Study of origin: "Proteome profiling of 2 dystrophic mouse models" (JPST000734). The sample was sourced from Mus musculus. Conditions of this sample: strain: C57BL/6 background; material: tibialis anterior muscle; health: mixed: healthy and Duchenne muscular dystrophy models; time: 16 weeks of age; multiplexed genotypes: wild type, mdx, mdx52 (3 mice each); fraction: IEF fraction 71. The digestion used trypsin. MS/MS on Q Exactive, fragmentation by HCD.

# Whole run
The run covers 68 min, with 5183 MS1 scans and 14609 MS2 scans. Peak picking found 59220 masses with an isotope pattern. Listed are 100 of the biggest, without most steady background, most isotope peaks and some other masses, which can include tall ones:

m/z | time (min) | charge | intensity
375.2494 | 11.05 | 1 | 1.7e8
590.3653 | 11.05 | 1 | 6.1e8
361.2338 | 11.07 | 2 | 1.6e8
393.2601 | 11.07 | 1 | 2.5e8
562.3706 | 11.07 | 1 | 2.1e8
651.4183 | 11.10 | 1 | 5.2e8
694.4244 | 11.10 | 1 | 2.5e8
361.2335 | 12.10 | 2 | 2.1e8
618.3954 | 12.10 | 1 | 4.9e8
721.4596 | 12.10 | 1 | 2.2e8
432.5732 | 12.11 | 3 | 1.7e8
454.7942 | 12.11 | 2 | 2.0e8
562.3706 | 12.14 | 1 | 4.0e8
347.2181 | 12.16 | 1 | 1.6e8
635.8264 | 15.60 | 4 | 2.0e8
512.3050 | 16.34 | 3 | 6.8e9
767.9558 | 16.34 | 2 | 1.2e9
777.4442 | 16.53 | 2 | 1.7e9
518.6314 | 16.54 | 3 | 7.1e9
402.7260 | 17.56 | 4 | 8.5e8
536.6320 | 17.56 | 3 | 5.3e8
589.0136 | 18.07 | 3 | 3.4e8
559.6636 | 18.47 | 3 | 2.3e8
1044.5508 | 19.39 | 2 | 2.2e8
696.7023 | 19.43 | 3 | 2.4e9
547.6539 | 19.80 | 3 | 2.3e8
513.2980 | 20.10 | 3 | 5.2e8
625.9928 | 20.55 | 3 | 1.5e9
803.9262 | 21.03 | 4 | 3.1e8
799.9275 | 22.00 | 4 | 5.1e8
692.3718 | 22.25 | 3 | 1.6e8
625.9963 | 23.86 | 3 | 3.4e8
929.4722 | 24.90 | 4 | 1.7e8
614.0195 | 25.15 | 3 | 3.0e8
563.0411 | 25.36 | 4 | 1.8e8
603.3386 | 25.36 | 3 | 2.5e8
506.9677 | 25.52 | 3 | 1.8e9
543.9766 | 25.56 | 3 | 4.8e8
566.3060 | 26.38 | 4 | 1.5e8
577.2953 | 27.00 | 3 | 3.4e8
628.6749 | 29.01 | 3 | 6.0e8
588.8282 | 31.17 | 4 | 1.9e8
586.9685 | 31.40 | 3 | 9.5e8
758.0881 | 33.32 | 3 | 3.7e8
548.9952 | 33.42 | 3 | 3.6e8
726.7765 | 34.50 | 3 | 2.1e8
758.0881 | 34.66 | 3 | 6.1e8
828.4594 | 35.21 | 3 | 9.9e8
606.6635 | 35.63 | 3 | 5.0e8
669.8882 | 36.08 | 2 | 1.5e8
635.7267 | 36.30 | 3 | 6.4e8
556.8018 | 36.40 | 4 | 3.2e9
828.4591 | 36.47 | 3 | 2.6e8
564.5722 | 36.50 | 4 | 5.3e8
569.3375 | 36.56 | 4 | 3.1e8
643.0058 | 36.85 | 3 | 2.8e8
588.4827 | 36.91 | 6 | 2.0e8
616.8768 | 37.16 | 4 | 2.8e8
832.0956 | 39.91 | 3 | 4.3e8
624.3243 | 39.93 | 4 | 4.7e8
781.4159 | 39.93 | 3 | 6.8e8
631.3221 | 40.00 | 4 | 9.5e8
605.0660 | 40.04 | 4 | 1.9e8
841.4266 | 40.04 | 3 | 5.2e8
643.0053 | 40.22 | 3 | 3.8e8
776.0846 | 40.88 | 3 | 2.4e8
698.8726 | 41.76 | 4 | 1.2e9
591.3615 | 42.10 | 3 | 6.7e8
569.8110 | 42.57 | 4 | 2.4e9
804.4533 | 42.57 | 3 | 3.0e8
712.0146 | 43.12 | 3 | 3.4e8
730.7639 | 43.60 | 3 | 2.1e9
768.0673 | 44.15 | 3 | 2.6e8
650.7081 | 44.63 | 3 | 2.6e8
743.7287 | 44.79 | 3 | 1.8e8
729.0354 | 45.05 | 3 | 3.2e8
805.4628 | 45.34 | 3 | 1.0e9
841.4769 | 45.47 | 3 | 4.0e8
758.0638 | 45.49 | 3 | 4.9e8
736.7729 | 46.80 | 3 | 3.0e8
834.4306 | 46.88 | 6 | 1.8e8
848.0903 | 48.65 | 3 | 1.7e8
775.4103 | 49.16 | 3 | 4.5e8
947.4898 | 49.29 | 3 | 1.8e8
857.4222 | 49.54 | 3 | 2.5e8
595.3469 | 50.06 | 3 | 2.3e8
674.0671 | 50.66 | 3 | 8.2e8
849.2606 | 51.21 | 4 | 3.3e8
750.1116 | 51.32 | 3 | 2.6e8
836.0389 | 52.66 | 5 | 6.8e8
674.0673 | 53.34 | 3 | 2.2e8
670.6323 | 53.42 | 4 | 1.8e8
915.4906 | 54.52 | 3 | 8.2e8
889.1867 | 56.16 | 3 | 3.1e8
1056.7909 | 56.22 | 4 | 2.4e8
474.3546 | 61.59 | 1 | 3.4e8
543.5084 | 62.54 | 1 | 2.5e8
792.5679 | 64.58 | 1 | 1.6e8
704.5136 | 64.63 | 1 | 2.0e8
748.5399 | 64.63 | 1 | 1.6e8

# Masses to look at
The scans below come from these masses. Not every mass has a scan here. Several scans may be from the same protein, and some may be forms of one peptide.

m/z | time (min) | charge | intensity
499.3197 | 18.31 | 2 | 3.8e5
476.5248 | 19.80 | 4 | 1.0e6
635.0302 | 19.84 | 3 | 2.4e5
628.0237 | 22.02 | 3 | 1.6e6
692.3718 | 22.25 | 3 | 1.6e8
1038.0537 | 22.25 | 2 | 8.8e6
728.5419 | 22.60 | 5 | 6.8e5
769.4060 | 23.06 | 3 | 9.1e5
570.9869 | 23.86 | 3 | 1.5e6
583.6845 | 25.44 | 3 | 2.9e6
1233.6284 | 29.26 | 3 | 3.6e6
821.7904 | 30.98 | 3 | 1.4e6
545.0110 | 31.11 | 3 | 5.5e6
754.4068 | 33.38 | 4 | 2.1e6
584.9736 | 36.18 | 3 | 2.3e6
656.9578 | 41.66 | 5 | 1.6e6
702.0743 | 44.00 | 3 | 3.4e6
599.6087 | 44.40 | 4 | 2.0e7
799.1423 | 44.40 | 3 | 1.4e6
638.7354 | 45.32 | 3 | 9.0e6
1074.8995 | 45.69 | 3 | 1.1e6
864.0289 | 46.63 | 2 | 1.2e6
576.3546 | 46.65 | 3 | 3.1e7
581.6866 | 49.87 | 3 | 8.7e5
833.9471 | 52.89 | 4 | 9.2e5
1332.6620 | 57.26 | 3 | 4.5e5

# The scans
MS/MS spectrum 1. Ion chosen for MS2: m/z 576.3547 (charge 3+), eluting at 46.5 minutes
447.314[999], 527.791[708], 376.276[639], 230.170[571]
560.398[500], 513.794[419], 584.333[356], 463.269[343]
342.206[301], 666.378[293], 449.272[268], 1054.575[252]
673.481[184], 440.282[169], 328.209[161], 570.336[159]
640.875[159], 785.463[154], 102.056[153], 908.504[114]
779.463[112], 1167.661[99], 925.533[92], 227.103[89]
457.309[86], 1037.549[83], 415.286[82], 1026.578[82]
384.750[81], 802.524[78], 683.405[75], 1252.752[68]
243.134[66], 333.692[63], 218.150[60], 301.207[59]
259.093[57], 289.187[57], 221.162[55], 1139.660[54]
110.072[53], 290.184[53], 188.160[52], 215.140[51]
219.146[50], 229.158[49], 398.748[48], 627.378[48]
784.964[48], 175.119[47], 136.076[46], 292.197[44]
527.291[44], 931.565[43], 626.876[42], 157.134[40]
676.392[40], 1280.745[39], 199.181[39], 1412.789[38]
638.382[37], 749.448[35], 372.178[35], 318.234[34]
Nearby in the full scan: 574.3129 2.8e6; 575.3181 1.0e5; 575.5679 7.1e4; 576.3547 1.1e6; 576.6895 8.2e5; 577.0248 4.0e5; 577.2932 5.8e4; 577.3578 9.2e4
Fragment matches:
  102.056 E immonium
  215.140 EL-CO internal
  227.103 PE internal
  229.158 b(2) 2+
  230.170 whole tag
  243.134 EL internal
  259.093 EE internal
  301.207 b(1)
  333.692 b(4)-NH3 2+
  342.206 b(4) 2+
  372.178 ELE internal
  376.276 y(1)
  398.748 b(5) 2+
  440.282 b(2)-NH3
  447.314 y(2)
  457.309 b(2)
  463.269 b(6) 2+
  527.791 b(7) 2+
  560.398 y(3)
  584.333 b(8) 2+
  626.876 y(9)-H2O 2+
  627.378 y(9)-H2O 2+ iso1
  640.875 b(9) 2+
  666.378 b(4)-NH3
  673.481 y(4)
  676.392 b(10) 2+
  683.405 b(4)
  779.463 b(5)-NH3
  802.524 y(5)
  908.504 b(6)-NH3
  925.533 b(6)
  931.565 y(6)
  1026.578 a(7)
  1037.549 b(7)-NH3
  1054.575 b(7)
  1139.660 a(8)
  1167.661 b(8)
  1252.752 a(9)
  1280.745 b(9)
Top candidate: (+229.16)-ARPELEELLAK(+229.16) (99%)

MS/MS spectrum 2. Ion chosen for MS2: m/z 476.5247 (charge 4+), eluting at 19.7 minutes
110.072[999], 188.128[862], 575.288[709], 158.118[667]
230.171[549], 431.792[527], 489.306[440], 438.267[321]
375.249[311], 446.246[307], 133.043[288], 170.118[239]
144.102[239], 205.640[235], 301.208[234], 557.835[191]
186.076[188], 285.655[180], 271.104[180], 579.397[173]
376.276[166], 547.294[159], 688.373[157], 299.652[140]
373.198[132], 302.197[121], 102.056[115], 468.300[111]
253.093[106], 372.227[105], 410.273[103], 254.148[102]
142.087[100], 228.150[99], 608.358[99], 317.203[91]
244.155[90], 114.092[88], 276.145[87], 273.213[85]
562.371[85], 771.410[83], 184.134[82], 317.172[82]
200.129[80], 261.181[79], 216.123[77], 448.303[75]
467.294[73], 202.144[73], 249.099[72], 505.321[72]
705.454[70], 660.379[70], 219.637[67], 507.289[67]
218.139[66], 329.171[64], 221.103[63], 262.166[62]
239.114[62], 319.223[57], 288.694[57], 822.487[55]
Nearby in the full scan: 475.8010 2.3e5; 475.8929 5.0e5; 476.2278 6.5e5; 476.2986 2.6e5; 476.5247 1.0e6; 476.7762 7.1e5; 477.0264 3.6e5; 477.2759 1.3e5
Fragment matches:
  102.056 E immonium
  110.072 H immonium
  230.171 whole tag
  244.155 y(2)-H2O 2+
  317.203 b(1)
  372.227 y(5) 3+
  376.276 y(1)
  431.792 y(3) 2+
  446.246 b(2)
  489.306 y(4) 2+
  505.321 y(2)
  547.294 a(3)
  557.835 y(5) 2+
  575.288 b(3)
  608.358 y(6) 2+
  660.379 a(4)
  688.373 b(4)
  771.410 b(5)-H2O
Top candidate: (+229.16)-SEEITHDK(+229.16)EK(+229.16) (99%)

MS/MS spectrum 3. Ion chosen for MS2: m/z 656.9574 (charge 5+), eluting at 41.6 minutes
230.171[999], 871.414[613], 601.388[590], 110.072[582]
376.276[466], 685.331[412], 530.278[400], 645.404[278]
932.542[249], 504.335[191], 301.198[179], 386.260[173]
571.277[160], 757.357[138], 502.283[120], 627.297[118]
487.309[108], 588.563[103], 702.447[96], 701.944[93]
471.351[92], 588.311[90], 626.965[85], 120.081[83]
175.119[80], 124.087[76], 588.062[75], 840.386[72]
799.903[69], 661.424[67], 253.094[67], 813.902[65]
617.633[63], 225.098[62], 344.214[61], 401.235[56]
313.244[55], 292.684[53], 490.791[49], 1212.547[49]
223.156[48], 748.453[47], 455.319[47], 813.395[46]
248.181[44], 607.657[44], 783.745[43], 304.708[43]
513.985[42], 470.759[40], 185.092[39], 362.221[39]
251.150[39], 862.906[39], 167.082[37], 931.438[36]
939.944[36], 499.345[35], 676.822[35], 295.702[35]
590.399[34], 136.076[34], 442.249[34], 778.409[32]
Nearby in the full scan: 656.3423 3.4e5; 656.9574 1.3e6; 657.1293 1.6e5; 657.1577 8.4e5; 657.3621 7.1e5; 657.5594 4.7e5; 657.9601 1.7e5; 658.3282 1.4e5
Fragment matches:
  110.072 H immonium
  120.081 F immonium
  167.082 PS-H2O internal
  185.092 PS internal
  223.156 HL-CO internal
  225.098 DH-CO internal
  230.171 whole tag
  251.150 HL internal
  253.094 DH internal
  292.684 y(3)-NH3 2+
  301.198 y(3) 2+
  344.214 b(1)
  376.276 y(1)
  401.235 b(2)
  455.319 K(+229.16)P internal
  471.351 LK(+229.16) internal
  487.309 y(2)-NH3
  502.283 a(3)
  504.335 y(2)
  513.985 y(9) 3+
  530.278 b(3)
  571.277 b(9) 2+
  601.388 y(3)
  626.965 b(16) 3+
  627.297 b(16) 3+ iso1
  645.404 y(7) 2+
  676.822 b(11)-NH3 2+
  685.331 b(11) 2+
  701.944 y(8) 2+
  702.447 y(8) 2+ iso1
  748.453 y(4)
  757.357 b(13) 2+
  783.745 b(18) 3+
  813.395 b(6)
  813.902 b(14) 2+
  862.906 b(15)-NH3 2+
  871.414 b(15) 2+
  931.438 b(16)-NH3 2+
  932.542 y(6)
  939.944 b(16) 2+
Top candidate: (+229.16)-NGEPGERGDLDSGLDHLK(+229.16)PSFPQK(+229.16) (99%)

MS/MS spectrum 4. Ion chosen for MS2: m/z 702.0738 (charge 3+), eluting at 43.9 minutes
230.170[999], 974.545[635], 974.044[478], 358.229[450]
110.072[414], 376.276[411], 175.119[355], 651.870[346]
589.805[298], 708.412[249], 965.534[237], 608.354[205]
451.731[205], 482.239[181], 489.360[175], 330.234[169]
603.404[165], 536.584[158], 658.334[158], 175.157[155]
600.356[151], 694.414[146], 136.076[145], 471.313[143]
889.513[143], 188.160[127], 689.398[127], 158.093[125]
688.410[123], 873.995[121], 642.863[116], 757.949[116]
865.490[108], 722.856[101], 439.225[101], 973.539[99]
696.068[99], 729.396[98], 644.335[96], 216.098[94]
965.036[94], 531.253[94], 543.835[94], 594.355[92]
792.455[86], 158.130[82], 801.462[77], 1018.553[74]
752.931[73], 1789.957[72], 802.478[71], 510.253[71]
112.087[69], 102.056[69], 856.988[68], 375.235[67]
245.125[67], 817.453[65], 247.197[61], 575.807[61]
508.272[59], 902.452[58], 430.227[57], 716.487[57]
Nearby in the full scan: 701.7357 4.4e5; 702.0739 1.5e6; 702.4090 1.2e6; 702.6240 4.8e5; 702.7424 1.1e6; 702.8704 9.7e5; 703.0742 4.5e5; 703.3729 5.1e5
Fragment matches:
  102.056 E immonium
  112.087 R-NH3 immonium
  158.093 y(1)-NH3
  175.119 y(1)
  216.098 SQ internal
  230.170 whole tag
  245.125 y(2)-NH3
  330.234 a(1)
  358.229 b(1)
  375.235 y(3)
  471.313 b(2)
  543.835 b(5) 2+
  600.356 b(3)
  608.354 b(6) 2+
  642.863 b(7)-H2O 2+
  651.870 b(7) 2+
  688.410 y(10) 2+
  689.398 y(6)
  696.068 precursor-H2O 3+
  708.412 b(8) 2+
  729.396 b(4)
  752.931 y(11) 2+
  757.949 b(9) 2+
  792.455 b(10)-H2O 2+
  801.462 b(10) 2+
  802.478 y(7)
  817.453 y(12) 2+
  865.490 b(11) 2+
  873.995 y(13) 2+
  889.513 y(8)
  1018.553 y(9)
Top candidate: (+229.16)-QLEEK(+229.16)ESIVSQLSR (99%)

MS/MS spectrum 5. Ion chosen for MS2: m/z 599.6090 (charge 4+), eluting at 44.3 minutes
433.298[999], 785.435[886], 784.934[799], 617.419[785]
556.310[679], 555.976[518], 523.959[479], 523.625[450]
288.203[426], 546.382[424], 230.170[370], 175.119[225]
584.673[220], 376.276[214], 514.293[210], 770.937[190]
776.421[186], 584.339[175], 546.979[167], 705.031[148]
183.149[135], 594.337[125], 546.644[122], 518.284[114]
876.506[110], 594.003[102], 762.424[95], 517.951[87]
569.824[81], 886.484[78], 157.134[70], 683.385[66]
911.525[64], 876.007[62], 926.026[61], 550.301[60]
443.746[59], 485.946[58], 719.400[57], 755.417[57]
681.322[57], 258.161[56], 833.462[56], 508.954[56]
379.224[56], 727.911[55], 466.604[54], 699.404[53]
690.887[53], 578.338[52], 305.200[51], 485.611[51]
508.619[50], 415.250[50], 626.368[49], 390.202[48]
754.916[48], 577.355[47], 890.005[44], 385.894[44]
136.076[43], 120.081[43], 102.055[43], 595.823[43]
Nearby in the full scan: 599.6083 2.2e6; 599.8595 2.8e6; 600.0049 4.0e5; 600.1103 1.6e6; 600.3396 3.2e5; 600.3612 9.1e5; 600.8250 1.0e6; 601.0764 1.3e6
Fragment matches:
  102.055 E immonium
  230.170 whole tag
  258.161 b(2) 2+
  376.276 y(1)
  379.224 b(4) 2+
  385.894 b(7) 3+
  433.298 y(2)
  443.746 b(5) 2+
  466.604 b(9) 3+
  485.611 b(10) 3+
  485.946 b(10) 3+ iso1
  523.625 b(11) 3+
  523.959 b(11) 3+ iso1
  546.382 y(3)
  555.976 b(12) 3+
  556.310 b(12) 3+ iso1
  569.824 b(7)-NH3 2+
  578.338 b(7) 2+
  617.419 y(4)
  626.368 b(8)-NH3 2+
  690.887 b(9)-NH3 2+
  699.404 b(9) 2+
  719.400 b(10)-NH3 2+
  727.911 b(10) 2+
  776.421 b(11)-NH3 2+
  784.934 b(11) 2+
  785.435 b(11) 2+ iso1
  833.462 b(12) 2+
  876.007 y(14)-NH3 2+
  876.506 y(14)-NH3 2+ iso1
  886.484 b(5)
  890.005 b(13) 2+
Top candidate: (+229.16)-ERIEEIRLEGNPIALGK(+229.16) (99%)

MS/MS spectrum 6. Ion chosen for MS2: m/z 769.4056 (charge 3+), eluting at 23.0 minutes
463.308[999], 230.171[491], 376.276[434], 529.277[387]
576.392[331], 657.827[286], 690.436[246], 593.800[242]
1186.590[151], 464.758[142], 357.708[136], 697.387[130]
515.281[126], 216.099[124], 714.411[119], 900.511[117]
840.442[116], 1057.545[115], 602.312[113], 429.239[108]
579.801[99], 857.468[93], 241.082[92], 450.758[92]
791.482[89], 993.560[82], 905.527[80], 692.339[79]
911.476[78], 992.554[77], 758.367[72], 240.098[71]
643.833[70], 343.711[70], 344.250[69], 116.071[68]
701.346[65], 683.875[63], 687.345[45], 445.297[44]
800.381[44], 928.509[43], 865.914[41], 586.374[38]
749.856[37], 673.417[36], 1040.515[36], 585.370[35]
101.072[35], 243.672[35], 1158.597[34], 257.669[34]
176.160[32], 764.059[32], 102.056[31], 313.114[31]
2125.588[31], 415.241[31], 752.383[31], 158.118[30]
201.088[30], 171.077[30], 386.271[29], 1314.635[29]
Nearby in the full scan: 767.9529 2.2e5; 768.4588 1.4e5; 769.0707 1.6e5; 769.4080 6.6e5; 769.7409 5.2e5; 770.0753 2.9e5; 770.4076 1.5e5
Fragment matches:
  101.072 Q immonium
  102.056 E immonium
  201.088 AE internal
  216.099 QS internal
  230.171 whole tag
  257.669 b(2) 2+
  357.708 b(4) 2+
  376.276 y(1)
  386.271 b(1)
  429.239 b(5) 2+
  445.297 y(2)-H2O
  463.308 y(2)
  464.758 b(6) 2+
  529.277 b(7) 2+
  576.392 y(3)
  585.370 b(3)
  593.800 b(8) 2+
  657.827 b(9) 2+
  673.417 y(4)-NH3
  690.436 y(4)
  692.339 b(10)-H2O 2+
  697.387 b(4)-NH3
  701.346 b(10) 2+
  714.411 b(4)
  749.856 b(11)-NH3 2+
  758.367 b(11) 2+
  791.482 y(5)
  800.381 b(12)-NH3 2+
  840.442 b(5)-NH3
  857.468 b(5)
  865.914 b(13) 2+
  900.511 a(6)
  905.527 y(6)
  911.476 b(6)-NH3
  928.509 b(6)
  992.554 y(7)
  993.560 y(7) iso1
  1040.515 b(7)-NH3
  1057.545 b(7)
  1158.597 a(8)
  1186.590 b(8)
Top candidate: (+229.16)-RQAEE(+14.02)AEEQSNTNLSK(+229.16) (90%)

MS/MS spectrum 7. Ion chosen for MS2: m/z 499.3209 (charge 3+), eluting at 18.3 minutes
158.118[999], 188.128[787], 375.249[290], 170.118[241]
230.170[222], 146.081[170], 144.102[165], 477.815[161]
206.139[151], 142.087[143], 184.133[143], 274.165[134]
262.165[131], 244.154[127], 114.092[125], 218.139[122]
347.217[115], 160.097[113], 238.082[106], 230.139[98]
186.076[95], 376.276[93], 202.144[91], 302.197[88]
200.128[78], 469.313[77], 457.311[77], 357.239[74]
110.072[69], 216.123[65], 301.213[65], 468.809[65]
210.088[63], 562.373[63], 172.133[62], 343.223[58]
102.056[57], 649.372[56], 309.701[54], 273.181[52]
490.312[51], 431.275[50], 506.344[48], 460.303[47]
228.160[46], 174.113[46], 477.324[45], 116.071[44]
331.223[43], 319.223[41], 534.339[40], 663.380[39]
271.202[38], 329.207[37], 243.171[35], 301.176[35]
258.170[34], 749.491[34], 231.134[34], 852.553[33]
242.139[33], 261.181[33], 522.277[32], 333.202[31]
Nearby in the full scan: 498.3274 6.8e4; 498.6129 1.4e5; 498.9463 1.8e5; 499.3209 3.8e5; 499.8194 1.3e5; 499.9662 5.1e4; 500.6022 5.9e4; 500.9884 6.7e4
Fragment matches: no assignments
Top candidate: no reliable match

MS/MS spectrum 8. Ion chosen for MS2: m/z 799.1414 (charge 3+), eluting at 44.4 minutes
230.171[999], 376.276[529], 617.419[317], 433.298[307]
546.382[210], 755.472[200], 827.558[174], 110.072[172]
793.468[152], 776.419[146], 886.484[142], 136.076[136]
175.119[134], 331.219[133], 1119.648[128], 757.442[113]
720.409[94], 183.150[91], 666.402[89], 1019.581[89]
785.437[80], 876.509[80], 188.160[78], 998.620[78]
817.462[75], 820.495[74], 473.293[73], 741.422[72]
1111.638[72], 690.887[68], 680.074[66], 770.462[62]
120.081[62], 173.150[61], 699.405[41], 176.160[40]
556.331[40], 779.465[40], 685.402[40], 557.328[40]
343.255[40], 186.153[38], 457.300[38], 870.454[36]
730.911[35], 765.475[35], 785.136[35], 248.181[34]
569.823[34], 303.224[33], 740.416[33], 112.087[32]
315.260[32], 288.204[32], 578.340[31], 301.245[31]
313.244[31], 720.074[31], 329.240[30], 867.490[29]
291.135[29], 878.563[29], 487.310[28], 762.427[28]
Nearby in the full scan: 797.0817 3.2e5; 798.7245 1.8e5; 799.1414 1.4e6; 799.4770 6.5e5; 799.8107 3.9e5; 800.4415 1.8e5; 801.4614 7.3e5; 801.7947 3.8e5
The same neutral mass as scan 5, at another charge and at about the same time. Shared peaks include scan 5's b(5), b(7) 2+, b(9) 2+, y(1), y(2), y(3) and y(4).
Fragment matches:
  112.087 R-NH3 immonium
  230.171 whole tag
  331.219 a(1)
  376.276 y(1)
  433.298 y(2)
  546.382 y(3)
  569.823 b(7)-NH3 2+
  578.340 b(7) 2+
  617.419 y(4)
  690.887 b(9)-NH3 2+
  699.405 b(9) 2+
  740.416 b(4)-NH3
  755.472 y(12) 2+
  757.442 b(4)
  776.419 b(11)-NH3 2+
  793.468 precursor-NH3 3+
  827.558 y(6)
  886.484 b(5)
  998.620 y(8)
Top candidate: (+229.16)-ERIEEIRLEGNPIALGK(+229.16) (99%)

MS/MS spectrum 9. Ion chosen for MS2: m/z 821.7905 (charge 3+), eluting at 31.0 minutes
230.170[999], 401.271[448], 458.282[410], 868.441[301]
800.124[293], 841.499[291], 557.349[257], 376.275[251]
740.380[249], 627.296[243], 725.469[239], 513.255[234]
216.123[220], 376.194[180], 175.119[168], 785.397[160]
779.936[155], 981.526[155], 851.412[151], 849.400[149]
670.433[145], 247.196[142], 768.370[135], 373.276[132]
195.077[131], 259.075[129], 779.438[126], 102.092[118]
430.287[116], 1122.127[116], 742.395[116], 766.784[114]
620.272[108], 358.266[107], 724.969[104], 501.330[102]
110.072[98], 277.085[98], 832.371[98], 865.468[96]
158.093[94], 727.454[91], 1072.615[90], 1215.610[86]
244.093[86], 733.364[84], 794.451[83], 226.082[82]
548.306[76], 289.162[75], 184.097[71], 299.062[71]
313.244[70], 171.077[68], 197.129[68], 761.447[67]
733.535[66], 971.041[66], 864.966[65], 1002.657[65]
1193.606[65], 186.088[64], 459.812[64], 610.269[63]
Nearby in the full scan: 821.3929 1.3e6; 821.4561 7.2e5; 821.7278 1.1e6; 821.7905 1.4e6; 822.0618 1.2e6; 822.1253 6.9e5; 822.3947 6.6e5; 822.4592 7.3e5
Fragment matches:
  230.170 whole tag
  358.266 y(1)-H2O
  376.275 y(1)
  430.287 a(1)
  458.282 b(1)
  459.812 y(4) 2+
  557.349 b(2)
  670.433 b(3)
  727.454 b(4)
  733.535 y(2)
  800.124 precursor-CH4SO 3+
  841.499 b(5)
Top candidate: (+229.16)-K(+100.02)VLGNPSNEEM(+15.99)NAK(+229.16)K(+229.16) isolated at M+1 (80%); (+229.16)-K(+100.02)VLGNP(+15.99)SNEEMNAK(+229.16)K(+229.16) isolated at M+1 (5%)
Positional isomers that this scan does not fully resolve.

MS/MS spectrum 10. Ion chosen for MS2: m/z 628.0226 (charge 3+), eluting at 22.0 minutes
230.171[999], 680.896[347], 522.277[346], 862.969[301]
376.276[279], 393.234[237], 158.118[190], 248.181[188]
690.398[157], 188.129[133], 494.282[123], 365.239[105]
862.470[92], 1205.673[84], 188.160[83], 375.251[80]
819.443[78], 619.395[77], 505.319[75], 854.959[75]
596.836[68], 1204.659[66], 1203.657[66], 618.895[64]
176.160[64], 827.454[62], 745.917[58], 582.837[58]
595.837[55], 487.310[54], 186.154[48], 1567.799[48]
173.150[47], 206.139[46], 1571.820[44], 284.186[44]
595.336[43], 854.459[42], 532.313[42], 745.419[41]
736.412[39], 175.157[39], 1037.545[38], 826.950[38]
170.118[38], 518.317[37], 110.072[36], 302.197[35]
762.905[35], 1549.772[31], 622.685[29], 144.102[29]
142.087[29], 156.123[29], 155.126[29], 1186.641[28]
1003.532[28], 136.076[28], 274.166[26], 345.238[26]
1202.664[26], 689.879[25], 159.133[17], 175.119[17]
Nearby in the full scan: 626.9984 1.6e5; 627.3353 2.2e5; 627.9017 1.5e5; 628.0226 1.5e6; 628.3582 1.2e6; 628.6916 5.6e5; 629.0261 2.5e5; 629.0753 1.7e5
Fragment matches:
  136.076 Y immonium
  230.171 whole tag
  365.239 a(1)
  376.276 y(1)
  393.234 b(1)
  487.310 y(2)-H2O
  494.282 a(2)
  505.319 y(2)
  522.277 b(2)
  532.313 b(5) 2+
  596.836 b(6) 2+
  680.896 y(8) 2+
  690.398 y(4)
  736.412 y(9)-H2O 2+
  745.419 y(9) 2+
  745.917 y(9) 2+ iso1
  819.443 y(5)
Top candidate: (+229.16)-YEPSK(+229.16)EGQEK(+229.16) (99%)

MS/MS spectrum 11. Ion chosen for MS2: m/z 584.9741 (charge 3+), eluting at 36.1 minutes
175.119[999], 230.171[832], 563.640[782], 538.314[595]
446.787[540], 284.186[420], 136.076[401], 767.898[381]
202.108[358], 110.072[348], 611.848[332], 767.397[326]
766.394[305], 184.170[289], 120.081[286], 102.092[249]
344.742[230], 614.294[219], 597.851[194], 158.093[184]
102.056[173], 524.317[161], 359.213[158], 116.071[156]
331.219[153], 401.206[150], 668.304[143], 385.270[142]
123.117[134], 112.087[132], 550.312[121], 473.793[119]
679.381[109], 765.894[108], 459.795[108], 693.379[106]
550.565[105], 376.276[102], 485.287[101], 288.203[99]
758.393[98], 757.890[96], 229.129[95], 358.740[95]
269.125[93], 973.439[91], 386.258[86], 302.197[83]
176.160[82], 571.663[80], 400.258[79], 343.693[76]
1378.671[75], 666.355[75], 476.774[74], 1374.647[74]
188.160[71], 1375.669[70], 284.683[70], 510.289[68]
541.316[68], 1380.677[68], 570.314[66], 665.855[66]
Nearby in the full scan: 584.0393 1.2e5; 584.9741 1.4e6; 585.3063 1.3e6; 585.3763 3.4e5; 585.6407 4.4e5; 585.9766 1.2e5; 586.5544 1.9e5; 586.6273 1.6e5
Fragment matches:
  102.056 E immonium
  112.087 R-NH3 immonium
  120.081 F immonium
  136.076 Y immonium
  158.093 y(1)-NH3
  175.119 y(1)
  230.171 whole tag
  331.219 a(1)
  358.740 b(2) 2+
  359.213 b(1)
  563.640 precursor-CH4SO 3+
  570.314 b(5) 2+
  614.294 y(4)
  973.439 y(7)-CH4SO
Top candidate: (+229.16)-EK(+229.16)M(+15.99)FEFYER (98%)

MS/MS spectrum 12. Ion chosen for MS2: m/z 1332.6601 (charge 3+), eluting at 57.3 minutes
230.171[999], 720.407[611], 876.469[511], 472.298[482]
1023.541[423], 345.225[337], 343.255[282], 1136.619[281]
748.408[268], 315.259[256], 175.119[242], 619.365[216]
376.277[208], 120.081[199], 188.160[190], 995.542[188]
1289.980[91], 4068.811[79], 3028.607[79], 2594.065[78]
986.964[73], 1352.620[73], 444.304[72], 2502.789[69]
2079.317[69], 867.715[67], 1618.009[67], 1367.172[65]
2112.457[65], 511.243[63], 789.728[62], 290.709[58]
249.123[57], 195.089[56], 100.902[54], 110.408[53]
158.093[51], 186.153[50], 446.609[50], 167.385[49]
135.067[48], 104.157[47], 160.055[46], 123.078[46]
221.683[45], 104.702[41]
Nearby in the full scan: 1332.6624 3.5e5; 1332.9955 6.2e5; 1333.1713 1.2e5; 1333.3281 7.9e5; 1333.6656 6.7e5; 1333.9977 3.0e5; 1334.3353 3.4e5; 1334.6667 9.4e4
Fragment matches:
  120.081 F immonium
  158.093 y(1)-NH3
  175.119 y(1)
  230.171 whole tag
  315.259 a(1)
  343.255 b(1)
  345.225 y(3)
  444.304 a(2)
  472.298 b(2)
  619.365 b(3)
  720.407 y(6)
  748.408 b(4)
  876.469 b(5)
  995.542 a(6)
  1023.541 b(6)
  1136.619 b(7)
  1352.620 y(12)-NH3
Top candidate: (+229.16)-IEFEQFLPM(+15.99)M(+15.99)QAISNNK(+229.16)DQGGYEDFVEGLR (90%)

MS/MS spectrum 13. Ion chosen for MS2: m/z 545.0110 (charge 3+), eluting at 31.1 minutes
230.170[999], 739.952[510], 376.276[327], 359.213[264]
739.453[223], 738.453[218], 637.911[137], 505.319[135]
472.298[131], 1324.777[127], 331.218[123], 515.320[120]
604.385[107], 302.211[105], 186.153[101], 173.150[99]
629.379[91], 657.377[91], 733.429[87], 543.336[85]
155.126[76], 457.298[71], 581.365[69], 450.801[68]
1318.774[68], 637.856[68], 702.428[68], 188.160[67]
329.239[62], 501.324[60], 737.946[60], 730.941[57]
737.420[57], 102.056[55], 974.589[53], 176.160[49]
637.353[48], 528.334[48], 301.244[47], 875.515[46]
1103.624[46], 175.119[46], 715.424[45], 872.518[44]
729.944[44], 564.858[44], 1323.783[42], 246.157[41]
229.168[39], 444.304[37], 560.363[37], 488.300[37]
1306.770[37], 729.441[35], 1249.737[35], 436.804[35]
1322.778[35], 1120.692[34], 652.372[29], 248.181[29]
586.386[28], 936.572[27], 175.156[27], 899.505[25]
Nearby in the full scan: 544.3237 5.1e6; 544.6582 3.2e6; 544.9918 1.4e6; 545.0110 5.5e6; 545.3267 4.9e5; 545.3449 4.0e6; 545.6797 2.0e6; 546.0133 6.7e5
Fragment matches:
  102.056 E immonium
  230.170 whole tag
  331.218 a(1)
  359.213 b(1)
  376.276 y(1)
  444.304 a(2)
  450.801 b(4) 2+
  472.298 b(2)
  505.319 y(2)
  515.320 b(5) 2+
  543.336 b(3)
  564.858 b(6) 2+
  581.365 y(6) 2+
  604.385 y(3)
  629.379 b(7) 2+
  637.911 y(7) 2+
  715.424 y(4)-H2O
  733.429 y(4)
Top candidate: (+229.16)-ELAK(+229.16)EVEK(+229.16) (99%)
Another precursor seems to contribute: (+229.16)-VQAELEEARK(+229.16) [z=3] - b(2) 457.298, b(3) 528.334, b(4) 657.377, b(6) 899.505, y(6) 974.589, y(7) 1103.624

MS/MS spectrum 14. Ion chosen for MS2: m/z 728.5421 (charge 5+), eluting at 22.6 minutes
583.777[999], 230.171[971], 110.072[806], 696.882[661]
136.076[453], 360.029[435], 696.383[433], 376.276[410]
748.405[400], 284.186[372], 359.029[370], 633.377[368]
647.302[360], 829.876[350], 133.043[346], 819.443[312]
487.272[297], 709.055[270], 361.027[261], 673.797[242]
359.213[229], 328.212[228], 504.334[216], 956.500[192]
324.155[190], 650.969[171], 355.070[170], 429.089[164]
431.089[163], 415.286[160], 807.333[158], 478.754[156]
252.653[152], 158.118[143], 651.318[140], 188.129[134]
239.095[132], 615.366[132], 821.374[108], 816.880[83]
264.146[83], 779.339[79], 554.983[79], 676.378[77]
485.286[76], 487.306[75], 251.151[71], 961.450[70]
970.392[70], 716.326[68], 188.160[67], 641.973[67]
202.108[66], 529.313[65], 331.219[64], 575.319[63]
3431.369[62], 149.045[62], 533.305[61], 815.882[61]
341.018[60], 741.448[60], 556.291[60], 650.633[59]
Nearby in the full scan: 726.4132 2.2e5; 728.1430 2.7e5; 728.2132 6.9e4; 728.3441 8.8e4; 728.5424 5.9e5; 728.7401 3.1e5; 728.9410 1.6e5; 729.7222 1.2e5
Fragment matches:
  110.072 H immonium
  133.043 C(cam) immonium
  136.076 Y immonium
  230.171 whole tag
  331.219 a(1)
  359.213 b(1)
  376.276 y(1)
  478.754 y(6) 2+
  487.272 b(2)
  487.306 y(2)-NH3
  504.334 y(2)
  575.319 C(+57.02)GK(+229.16) internal
  615.366 y(3)-H2O
  633.377 y(3)
  647.302 b(3)
  650.633 b(12) 3+
  650.969 b(12) 3+ iso1
  673.797 y(9) 2+
  748.405 y(4)
  779.339 a(4)
  807.333 b(4)
  819.443 y(5)
  829.876 b(9) 2+
  956.500 y(6)
  970.392 b(5)
Top candidate: (+229.16)-EQC(+57.02)C(+57.02)YNC(+57.02)GK(+229.16)PGHLARDC(+57.02)DHADEQK(+229.16) isolated at M+3 (60%); (+229.16)-EQC(+57.02)C(+57.02)YN(+0.98)C(+57.02)GK(+229.16)PGHLARDC(+57.02)DHADEQK(+229.16) isolated at M+2 (40%)
A deamidated peptide is hard to tell from a heavier isotope of the unmodified one.

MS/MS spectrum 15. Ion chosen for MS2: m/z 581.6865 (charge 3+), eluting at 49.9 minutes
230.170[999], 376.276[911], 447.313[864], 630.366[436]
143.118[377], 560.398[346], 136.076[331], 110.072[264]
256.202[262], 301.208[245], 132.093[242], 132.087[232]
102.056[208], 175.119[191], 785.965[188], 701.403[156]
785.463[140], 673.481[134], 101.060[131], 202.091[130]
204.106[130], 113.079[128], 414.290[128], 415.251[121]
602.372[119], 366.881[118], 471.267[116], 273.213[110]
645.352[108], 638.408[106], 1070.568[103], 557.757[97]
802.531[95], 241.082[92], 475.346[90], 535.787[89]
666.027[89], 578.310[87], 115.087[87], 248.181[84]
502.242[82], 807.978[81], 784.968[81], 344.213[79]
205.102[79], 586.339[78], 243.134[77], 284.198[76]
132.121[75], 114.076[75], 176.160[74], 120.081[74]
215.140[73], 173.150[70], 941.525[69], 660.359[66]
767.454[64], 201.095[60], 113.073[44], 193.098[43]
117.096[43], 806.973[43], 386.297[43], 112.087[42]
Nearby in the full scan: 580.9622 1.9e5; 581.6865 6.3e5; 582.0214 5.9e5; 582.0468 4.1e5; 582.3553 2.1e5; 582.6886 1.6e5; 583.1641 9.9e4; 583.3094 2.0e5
Compared with scan 1, the neutral mass is about 16.00 Da heavier. Shared peaks include scan 1's b(1), y(1), y(2), y(3), y(4) and y(5). Shifted by that mass, divided by the ion's charge: scan 1's b(6) to 941.525, b(6) 2+ to 471.267, b(7) to 1070.568, b(7) 2+ to 535.787.
Fragment matches:
  102.056 E immonium
  112.087 R-NH3 immonium
  230.170 whole tag
  273.213 a(1)
  301.208 b(1)
  376.276 y(1)
  447.313 y(2)
  471.267 b(6) 2+
  535.787 b(7) 2+
  560.398 y(3)
  673.481 y(4)
  802.531 y(5)
  941.525 b(6)
  1070.568 b(7)
Top candidate: (+229.16)-ARP(+15.99)ELEELLAK(+229.16) (70%)

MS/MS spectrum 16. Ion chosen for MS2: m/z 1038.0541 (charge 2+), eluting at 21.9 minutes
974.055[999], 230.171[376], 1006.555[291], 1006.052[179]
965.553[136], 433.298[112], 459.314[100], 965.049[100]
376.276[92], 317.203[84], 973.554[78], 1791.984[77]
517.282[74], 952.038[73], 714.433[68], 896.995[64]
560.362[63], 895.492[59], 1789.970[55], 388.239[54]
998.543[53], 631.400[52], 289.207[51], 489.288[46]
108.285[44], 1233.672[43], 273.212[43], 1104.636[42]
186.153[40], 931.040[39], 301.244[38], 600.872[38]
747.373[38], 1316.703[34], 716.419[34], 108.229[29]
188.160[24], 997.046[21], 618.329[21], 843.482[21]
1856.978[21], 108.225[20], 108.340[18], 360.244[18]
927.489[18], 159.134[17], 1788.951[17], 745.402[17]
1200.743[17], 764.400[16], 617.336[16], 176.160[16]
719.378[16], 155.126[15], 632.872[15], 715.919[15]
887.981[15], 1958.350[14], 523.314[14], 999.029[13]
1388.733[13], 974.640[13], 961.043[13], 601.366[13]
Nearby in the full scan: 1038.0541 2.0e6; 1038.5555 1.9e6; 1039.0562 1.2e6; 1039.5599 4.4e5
Fragment matches:
  230.171 whole tag
  289.207 a(1)
  317.203 b(1)
  360.244 a(2)
  376.276 y(1)
  388.239 b(2)
  459.314 y(2)-CH4SO
  489.288 a(3)
  517.282 b(3)
  523.314 y(2)
  560.362 y(3)-CH4SO
  617.336 b(7) 2+
  618.329 b(4)
  631.400 y(4)-CH4SO
  719.378 a(5)
  747.373 b(5)
  1006.052 precursor-CH4SO 2+
  1006.555 precursor-CH4SO 2+ iso1
  1104.636 b(6)
  1233.672 b(7)
  1316.703 b(8)-CH4SO
Top candidate: (+229.16)-SAETEK(+229.16)EM(+15.99)ATM(+15.99)K(+229.16) (90%)

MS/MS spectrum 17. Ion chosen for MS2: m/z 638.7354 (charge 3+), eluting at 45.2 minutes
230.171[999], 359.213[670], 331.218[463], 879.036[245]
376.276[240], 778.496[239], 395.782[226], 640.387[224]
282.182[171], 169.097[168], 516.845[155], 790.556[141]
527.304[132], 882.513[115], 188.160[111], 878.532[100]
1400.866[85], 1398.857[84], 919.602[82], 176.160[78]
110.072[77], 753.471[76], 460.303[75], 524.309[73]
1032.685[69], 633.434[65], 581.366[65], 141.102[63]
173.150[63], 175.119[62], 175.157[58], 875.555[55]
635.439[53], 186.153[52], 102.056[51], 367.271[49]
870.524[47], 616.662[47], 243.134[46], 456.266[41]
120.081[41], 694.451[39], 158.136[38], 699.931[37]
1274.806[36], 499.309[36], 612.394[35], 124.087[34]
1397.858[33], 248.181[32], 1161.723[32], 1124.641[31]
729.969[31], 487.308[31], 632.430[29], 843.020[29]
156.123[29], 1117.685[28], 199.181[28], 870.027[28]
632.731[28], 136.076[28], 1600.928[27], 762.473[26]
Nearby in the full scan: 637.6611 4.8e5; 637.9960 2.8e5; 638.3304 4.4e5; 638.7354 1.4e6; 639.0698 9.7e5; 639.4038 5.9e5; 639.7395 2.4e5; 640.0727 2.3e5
Fragment matches:
  102.056 E immonium
  141.102 PA-CO internal
  169.097 PA internal
  230.171 whole tag
  243.134 LE internal
  282.182 PAL internal
  331.218 a(1)
  359.213 b(1)
  367.271 y(2) 2+
  376.276 y(1)
  395.782 y(3) 2+
  456.266 b(2)
  460.303 y(4) 2+
  499.309 a(3)
  516.845 y(5) 2+
  524.309 PALLE internal
  527.304 b(3)
  581.366 y(6) 2+
  612.394 a(4)
  632.731 precursor-H2O 3+
  640.387 b(4)
  694.451 y(8) 2+
  729.969 y(9) 2+
  753.471 b(5)
  778.496 y(10) 2+
  790.556 y(3)
  882.513 b(6)
  919.602 y(4)
  1032.685 y(5)
  1124.641 b(8)
  1161.723 y(6)
  1274.806 y(7)
Top candidate: (+229.16)-EPALLELEGK(+229.16)K(+229.16) (99%)

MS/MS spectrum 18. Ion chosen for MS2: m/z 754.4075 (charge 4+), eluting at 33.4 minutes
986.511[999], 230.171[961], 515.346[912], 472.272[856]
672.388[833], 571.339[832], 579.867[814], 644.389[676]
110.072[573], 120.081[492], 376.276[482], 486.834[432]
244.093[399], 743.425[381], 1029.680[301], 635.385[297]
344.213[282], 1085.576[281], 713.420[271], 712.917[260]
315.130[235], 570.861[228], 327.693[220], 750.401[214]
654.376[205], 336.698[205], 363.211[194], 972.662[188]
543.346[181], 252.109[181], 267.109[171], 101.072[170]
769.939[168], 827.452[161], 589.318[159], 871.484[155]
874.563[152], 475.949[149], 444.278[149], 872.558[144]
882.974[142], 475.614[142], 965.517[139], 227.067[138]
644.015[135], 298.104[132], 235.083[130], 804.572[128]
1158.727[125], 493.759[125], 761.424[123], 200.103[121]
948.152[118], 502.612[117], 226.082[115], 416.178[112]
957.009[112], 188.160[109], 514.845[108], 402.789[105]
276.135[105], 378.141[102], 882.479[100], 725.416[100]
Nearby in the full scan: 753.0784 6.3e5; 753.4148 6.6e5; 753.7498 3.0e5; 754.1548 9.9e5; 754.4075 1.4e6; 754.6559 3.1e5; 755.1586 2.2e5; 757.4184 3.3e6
Fragment matches:
  101.072 Q immonium
  110.072 H immonium
  120.081 F immonium
  200.103 AQ internal
  230.171 whole tag
  244.093 QD internal
  252.109 NH internal
  267.109 HE internal
  276.135 FQ internal
  315.130 AQD internal
  344.213 b(1)
  376.276 y(1)
  402.789 y(3) 2+
  416.178 TAQD internal
  444.278 a(2)
  472.272 b(2)
  475.614 y(9) 3+
  475.949 y(9) 3+ iso1
  486.834 y(5) 2+
  515.346 y(6) 2+
  543.346 a(3)
  570.861 y(7)-H2O 2+
  571.339 b(3)
  579.867 y(7) 2+
  635.385 y(8)-H2O 2+
  644.389 y(8) 2+
  654.376 b(4)-H2O
  672.388 b(4)
  712.917 y(9) 2+
  713.420 y(9) 2+ iso1
  725.416 b(5)-H2O
  743.425 b(5)
  761.424 y(10)-NH3 2+
  769.939 y(10) 2+
  804.572 y(3)
  827.452 y(11) 2+
  871.484 b(6)
  882.479 y(12)-H2O 2+
  882.974 y(12)-NH3 2+
  972.662 y(5)
  986.511 b(7)
  1029.680 y(6)
  1085.576 b(8)
  1158.727 y(7)
Top candidate: (+229.16)-NQVTAQDVFQDNHEEGPAAK(+229.16)K(+229.16) isolated at M+1 (99%)

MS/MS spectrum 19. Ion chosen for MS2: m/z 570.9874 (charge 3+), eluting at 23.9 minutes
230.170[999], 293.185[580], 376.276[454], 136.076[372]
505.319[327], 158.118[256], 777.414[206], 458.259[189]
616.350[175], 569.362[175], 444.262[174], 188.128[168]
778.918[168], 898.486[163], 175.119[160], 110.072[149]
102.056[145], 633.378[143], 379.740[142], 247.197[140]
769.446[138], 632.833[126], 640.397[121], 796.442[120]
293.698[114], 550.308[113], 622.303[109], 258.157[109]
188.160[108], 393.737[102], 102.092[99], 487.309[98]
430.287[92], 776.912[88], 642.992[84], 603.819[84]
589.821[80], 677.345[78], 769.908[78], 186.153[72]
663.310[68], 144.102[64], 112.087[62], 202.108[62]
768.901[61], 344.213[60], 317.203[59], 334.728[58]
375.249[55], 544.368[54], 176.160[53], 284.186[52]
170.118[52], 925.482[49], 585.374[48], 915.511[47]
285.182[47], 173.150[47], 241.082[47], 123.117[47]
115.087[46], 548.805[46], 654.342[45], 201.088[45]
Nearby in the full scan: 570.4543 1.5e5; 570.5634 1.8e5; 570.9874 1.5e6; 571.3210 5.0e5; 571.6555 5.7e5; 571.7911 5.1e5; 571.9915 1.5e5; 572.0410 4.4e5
Fragment matches:
  102.056 E immonium
  112.087 R-NH3 immonium
  136.076 Y immonium
  230.170 whole tag
  285.182 b(3)-NH3 2+
  293.698 b(3) 2+
  317.203 b(1)
  376.276 y(1)
  393.737 b(5) 2+
  430.287 b(2)
  458.259 b(6) 2+
  487.309 y(2)-H2O
  505.319 y(2)
  569.362 b(3)-NH3
  603.819 b(8) 2+
  616.350 y(3)-NH3
  633.378 y(3)
  640.397 b(4)-NH3
  769.446 b(5)-NH3
  796.442 y(4)
  898.486 b(6)-NH3
  915.511 b(6)
  925.482 y(5)
Top candidate: (+229.16)-SLRAEEYQEK(+229.16) (99%)

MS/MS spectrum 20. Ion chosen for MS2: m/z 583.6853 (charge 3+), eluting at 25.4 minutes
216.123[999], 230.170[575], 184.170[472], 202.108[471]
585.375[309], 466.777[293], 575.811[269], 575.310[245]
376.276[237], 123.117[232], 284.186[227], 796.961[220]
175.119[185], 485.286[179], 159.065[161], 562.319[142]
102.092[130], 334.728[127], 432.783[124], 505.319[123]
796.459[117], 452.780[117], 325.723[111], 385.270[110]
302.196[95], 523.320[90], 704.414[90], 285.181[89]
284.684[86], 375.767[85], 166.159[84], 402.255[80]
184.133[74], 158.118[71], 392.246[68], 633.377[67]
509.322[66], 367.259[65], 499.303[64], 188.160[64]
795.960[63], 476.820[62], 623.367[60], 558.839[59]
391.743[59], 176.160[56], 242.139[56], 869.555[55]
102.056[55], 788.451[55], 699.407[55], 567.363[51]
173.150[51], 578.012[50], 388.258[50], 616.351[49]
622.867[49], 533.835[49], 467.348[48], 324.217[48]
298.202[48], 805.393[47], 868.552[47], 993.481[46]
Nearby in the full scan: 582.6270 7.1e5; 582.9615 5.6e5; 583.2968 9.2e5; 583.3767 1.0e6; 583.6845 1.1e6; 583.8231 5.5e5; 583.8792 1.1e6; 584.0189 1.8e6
Fragment matches:
  102.056 E immonium
  230.170 whole tag
  376.276 y(1)
  402.255 b(3) 2+
  466.777 b(4) 2+
  505.319 y(2)
  523.320 b(5) 2+
  558.839 b(6) 2+
  578.012 precursor-NH3 3+
  616.351 y(3)-NH3
  622.867 b(7) 2+
  623.367 b(7) 2+ iso1
  633.377 y(3)
  704.414 y(4)
Top candidate: (+229.16)-SK(+229.16)EELAQEK(+229.16) (90%)

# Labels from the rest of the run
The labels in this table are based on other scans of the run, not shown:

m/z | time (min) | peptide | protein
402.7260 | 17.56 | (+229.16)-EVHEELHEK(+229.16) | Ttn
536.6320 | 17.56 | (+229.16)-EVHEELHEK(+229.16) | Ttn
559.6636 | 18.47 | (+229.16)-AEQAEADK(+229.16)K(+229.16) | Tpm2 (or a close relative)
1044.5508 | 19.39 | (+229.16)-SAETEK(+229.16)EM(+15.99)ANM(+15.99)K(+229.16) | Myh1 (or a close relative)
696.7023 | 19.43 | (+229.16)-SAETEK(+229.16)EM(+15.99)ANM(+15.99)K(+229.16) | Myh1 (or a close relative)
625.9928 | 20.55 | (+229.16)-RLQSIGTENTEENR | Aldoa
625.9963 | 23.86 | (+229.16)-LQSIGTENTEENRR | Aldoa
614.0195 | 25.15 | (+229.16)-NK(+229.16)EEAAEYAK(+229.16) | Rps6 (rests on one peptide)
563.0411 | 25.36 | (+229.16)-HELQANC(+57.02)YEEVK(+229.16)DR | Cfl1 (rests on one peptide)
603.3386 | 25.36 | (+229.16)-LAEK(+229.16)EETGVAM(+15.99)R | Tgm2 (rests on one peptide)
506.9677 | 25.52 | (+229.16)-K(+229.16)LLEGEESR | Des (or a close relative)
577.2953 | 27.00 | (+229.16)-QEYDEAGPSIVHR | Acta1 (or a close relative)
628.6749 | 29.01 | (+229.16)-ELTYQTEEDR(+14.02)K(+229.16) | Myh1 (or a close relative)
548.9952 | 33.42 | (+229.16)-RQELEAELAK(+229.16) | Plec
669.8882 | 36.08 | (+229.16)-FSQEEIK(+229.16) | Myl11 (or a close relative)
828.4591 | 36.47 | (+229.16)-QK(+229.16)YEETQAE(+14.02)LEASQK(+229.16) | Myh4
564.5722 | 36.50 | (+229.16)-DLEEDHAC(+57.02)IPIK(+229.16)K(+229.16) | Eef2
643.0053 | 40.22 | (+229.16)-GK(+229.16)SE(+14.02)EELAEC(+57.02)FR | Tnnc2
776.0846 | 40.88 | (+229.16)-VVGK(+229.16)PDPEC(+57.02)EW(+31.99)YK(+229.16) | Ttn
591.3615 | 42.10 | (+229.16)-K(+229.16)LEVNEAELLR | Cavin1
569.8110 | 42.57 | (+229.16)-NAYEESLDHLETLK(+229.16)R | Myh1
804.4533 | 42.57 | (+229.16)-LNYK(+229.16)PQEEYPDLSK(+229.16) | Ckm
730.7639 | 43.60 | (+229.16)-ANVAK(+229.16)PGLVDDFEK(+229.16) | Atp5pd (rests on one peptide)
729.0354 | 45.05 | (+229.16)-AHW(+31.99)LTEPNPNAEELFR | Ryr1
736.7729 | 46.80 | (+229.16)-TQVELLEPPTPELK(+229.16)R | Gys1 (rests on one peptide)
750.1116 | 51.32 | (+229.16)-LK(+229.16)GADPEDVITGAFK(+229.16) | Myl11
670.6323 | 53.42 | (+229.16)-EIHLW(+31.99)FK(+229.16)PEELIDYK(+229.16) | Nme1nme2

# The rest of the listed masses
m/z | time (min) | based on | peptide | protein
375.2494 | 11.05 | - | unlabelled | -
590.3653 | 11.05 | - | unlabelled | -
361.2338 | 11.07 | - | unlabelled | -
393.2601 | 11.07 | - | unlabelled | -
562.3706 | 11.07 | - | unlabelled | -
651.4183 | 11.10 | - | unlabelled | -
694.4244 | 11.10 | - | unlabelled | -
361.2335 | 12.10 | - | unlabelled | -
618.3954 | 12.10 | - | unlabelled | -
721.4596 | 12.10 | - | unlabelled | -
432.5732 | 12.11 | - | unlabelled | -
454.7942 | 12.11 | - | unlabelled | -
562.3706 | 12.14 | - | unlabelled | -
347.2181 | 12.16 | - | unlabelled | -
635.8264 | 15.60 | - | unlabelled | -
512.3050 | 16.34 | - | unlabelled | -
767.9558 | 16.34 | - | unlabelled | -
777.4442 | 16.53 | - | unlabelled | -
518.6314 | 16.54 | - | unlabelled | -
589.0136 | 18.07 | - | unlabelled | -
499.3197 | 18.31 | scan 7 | unlabelled | -
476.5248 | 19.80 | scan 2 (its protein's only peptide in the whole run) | (+229.16)-SEEITHDK(+229.16)EK(+229.16) | Ubr1 (rests on one peptide)
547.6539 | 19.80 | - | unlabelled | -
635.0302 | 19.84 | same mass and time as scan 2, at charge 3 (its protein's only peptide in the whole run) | (+229.16)-SEEITHDK(+229.16)EK(+229.16) | Ubr1 (rests on one peptide)
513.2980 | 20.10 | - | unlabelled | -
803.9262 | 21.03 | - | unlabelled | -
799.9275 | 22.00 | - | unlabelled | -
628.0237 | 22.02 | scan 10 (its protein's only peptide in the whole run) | (+229.16)-YEPSK(+229.16)EGQEK(+229.16) | Plcl2 (rests on one peptide)
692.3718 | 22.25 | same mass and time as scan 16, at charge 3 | (+229.16)-SAETEK(+229.16)EM(+15.99)ATM(+15.99)K(+229.16) | Myh2 (or a close relative)
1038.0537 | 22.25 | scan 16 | (+229.16)-SAETEK(+229.16)EM(+15.99)ATM(+15.99)K(+229.16) | Myh2 (or a close relative)
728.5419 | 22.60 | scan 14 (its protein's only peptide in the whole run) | (+229.16)-EQC(+57.02)C(+57.02)YNC(+57.02)GK(+229.16)PGHLARDC(+57.02)DHADEQK(+229.16) isolated at M+3 (uncertain) | Cnbp (or a close relative) (rests on one peptide)
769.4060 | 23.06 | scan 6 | (+229.16)-RQAEE(+14.02)AEEQSNTNLSK(+229.16) | Myh2
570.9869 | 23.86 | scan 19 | (+229.16)-SLRAEEYQEK(+229.16) | Scyl1
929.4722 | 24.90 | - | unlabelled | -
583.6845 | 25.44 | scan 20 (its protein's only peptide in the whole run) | (+229.16)-SK(+229.16)EELAQEK(+229.16) | Brd3 (rests on one peptide)
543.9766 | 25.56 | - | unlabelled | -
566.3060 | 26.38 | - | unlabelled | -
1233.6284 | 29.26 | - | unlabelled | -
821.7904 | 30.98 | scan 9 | (+229.16)-K(+100.02)VLGNPSNEEM(+15.99)NAK(+229.16)K(+229.16) isolated at M+1 (site uncertain) | Myl1
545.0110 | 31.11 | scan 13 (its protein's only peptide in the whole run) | (+229.16)-ELAK(+229.16)EVEK(+229.16) | Hibadh (rests on one peptide)
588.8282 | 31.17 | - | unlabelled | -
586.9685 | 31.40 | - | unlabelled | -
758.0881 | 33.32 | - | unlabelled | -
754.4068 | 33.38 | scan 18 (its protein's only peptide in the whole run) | (+229.16)-NQVTAQDVFQDNHEEGPAAK(+229.16)K(+229.16) isolated at M+1 | Xrcc5 (rests on one peptide)
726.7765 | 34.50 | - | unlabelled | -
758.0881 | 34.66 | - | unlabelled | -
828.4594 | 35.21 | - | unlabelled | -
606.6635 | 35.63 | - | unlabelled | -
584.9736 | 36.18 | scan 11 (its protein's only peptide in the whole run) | (+229.16)-EK(+229.16)M(+15.99)FEFYER | Ndufs2 (rests on one peptide)
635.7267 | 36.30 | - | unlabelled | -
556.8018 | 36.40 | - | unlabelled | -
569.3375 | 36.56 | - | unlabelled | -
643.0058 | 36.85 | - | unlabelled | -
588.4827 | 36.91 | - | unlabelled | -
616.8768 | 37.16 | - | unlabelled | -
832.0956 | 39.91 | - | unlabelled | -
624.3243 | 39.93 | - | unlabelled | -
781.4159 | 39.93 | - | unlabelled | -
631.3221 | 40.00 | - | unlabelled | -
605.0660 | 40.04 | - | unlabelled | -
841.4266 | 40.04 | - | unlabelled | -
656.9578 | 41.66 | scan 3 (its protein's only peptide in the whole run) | (+229.16)-NGEPGERGDLDSGLDHLK(+229.16)PSFPQK(+229.16) | Xrcc5 (rests on one peptide)
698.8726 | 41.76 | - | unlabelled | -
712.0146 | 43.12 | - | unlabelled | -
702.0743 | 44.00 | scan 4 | (+229.16)-QLEEK(+229.16)ESIVSQLSR | Myh3
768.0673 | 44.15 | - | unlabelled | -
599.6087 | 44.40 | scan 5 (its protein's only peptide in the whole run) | (+229.16)-ERIEEIRLEGNPIALGK(+229.16) | Ogn (rests on one peptide)
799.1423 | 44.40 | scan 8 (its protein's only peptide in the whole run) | (+229.16)-ERIEEIRLEGNPIALGK(+229.16) | Ogn (rests on one peptide)
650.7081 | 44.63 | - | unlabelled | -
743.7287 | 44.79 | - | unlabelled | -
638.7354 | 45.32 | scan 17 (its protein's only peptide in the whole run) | (+229.16)-EPALLELEGK(+229.16)K(+229.16) | Cap1 (rests on one peptide)
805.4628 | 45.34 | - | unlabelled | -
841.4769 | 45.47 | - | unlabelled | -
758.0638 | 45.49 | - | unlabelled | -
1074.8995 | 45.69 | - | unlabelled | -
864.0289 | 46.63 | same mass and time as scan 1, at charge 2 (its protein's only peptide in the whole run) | (+229.16)-ARPELEELLAK(+229.16) | Mrpl48 (rests on one peptide)
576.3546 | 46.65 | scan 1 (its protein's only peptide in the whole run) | (+229.16)-ARPELEELLAK(+229.16) | Mrpl48 (rests on one peptide)
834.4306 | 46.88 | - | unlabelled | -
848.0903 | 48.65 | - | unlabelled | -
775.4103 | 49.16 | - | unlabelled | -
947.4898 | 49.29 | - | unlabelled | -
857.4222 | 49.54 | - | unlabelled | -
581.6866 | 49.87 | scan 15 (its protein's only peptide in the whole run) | (+229.16)-ARP(+15.99)ELEELLAK(+229.16) (uncertain) | Mrpl48, if the peptide is right (rests on one peptide)
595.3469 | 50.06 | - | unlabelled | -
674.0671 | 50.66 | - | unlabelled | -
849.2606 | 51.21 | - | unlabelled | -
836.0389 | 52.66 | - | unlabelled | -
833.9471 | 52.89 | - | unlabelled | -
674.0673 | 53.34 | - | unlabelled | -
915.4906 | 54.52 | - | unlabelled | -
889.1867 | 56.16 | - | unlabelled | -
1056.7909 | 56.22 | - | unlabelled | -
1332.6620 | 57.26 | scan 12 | (+229.16)-IEFEQFLPM(+15.99)M(+15.99)QAISNNK(+229.16)DQGGYEDFVEGLR | Myl1
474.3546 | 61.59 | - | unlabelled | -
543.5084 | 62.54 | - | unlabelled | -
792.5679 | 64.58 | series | likely an ethoxylated polymer, one of a series 44.026 Da apart in neutral mass | -
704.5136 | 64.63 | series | likely an ethoxylated polymer, one of a series 44.026 Da apart in neutral mass | -
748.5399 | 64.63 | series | likely an ethoxylated polymer, one of a series 44.026 Da apart in neutral mass | -

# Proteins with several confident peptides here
- Scans 3 and 18: 2 peptides of X-ray repair cross-complementing protein 5 (Xrcc5, P27641). These scans cover residues 172-195 and 547-567 of its 732 residues.
- Scans 6 and 16: 2 peptides of Myosin-2 (Myh2, G3UW82). These scans cover residues 849-860 and 1887-1902 of its 1942 residues. 1 of the peptides could also come from a close relative.
- Scans 9 and 12: 2 peptides of Myosin light chain 1/3, skeletal muscle isoform (Myl1, P05977). These scans cover residues 87-131 of its 188 residues.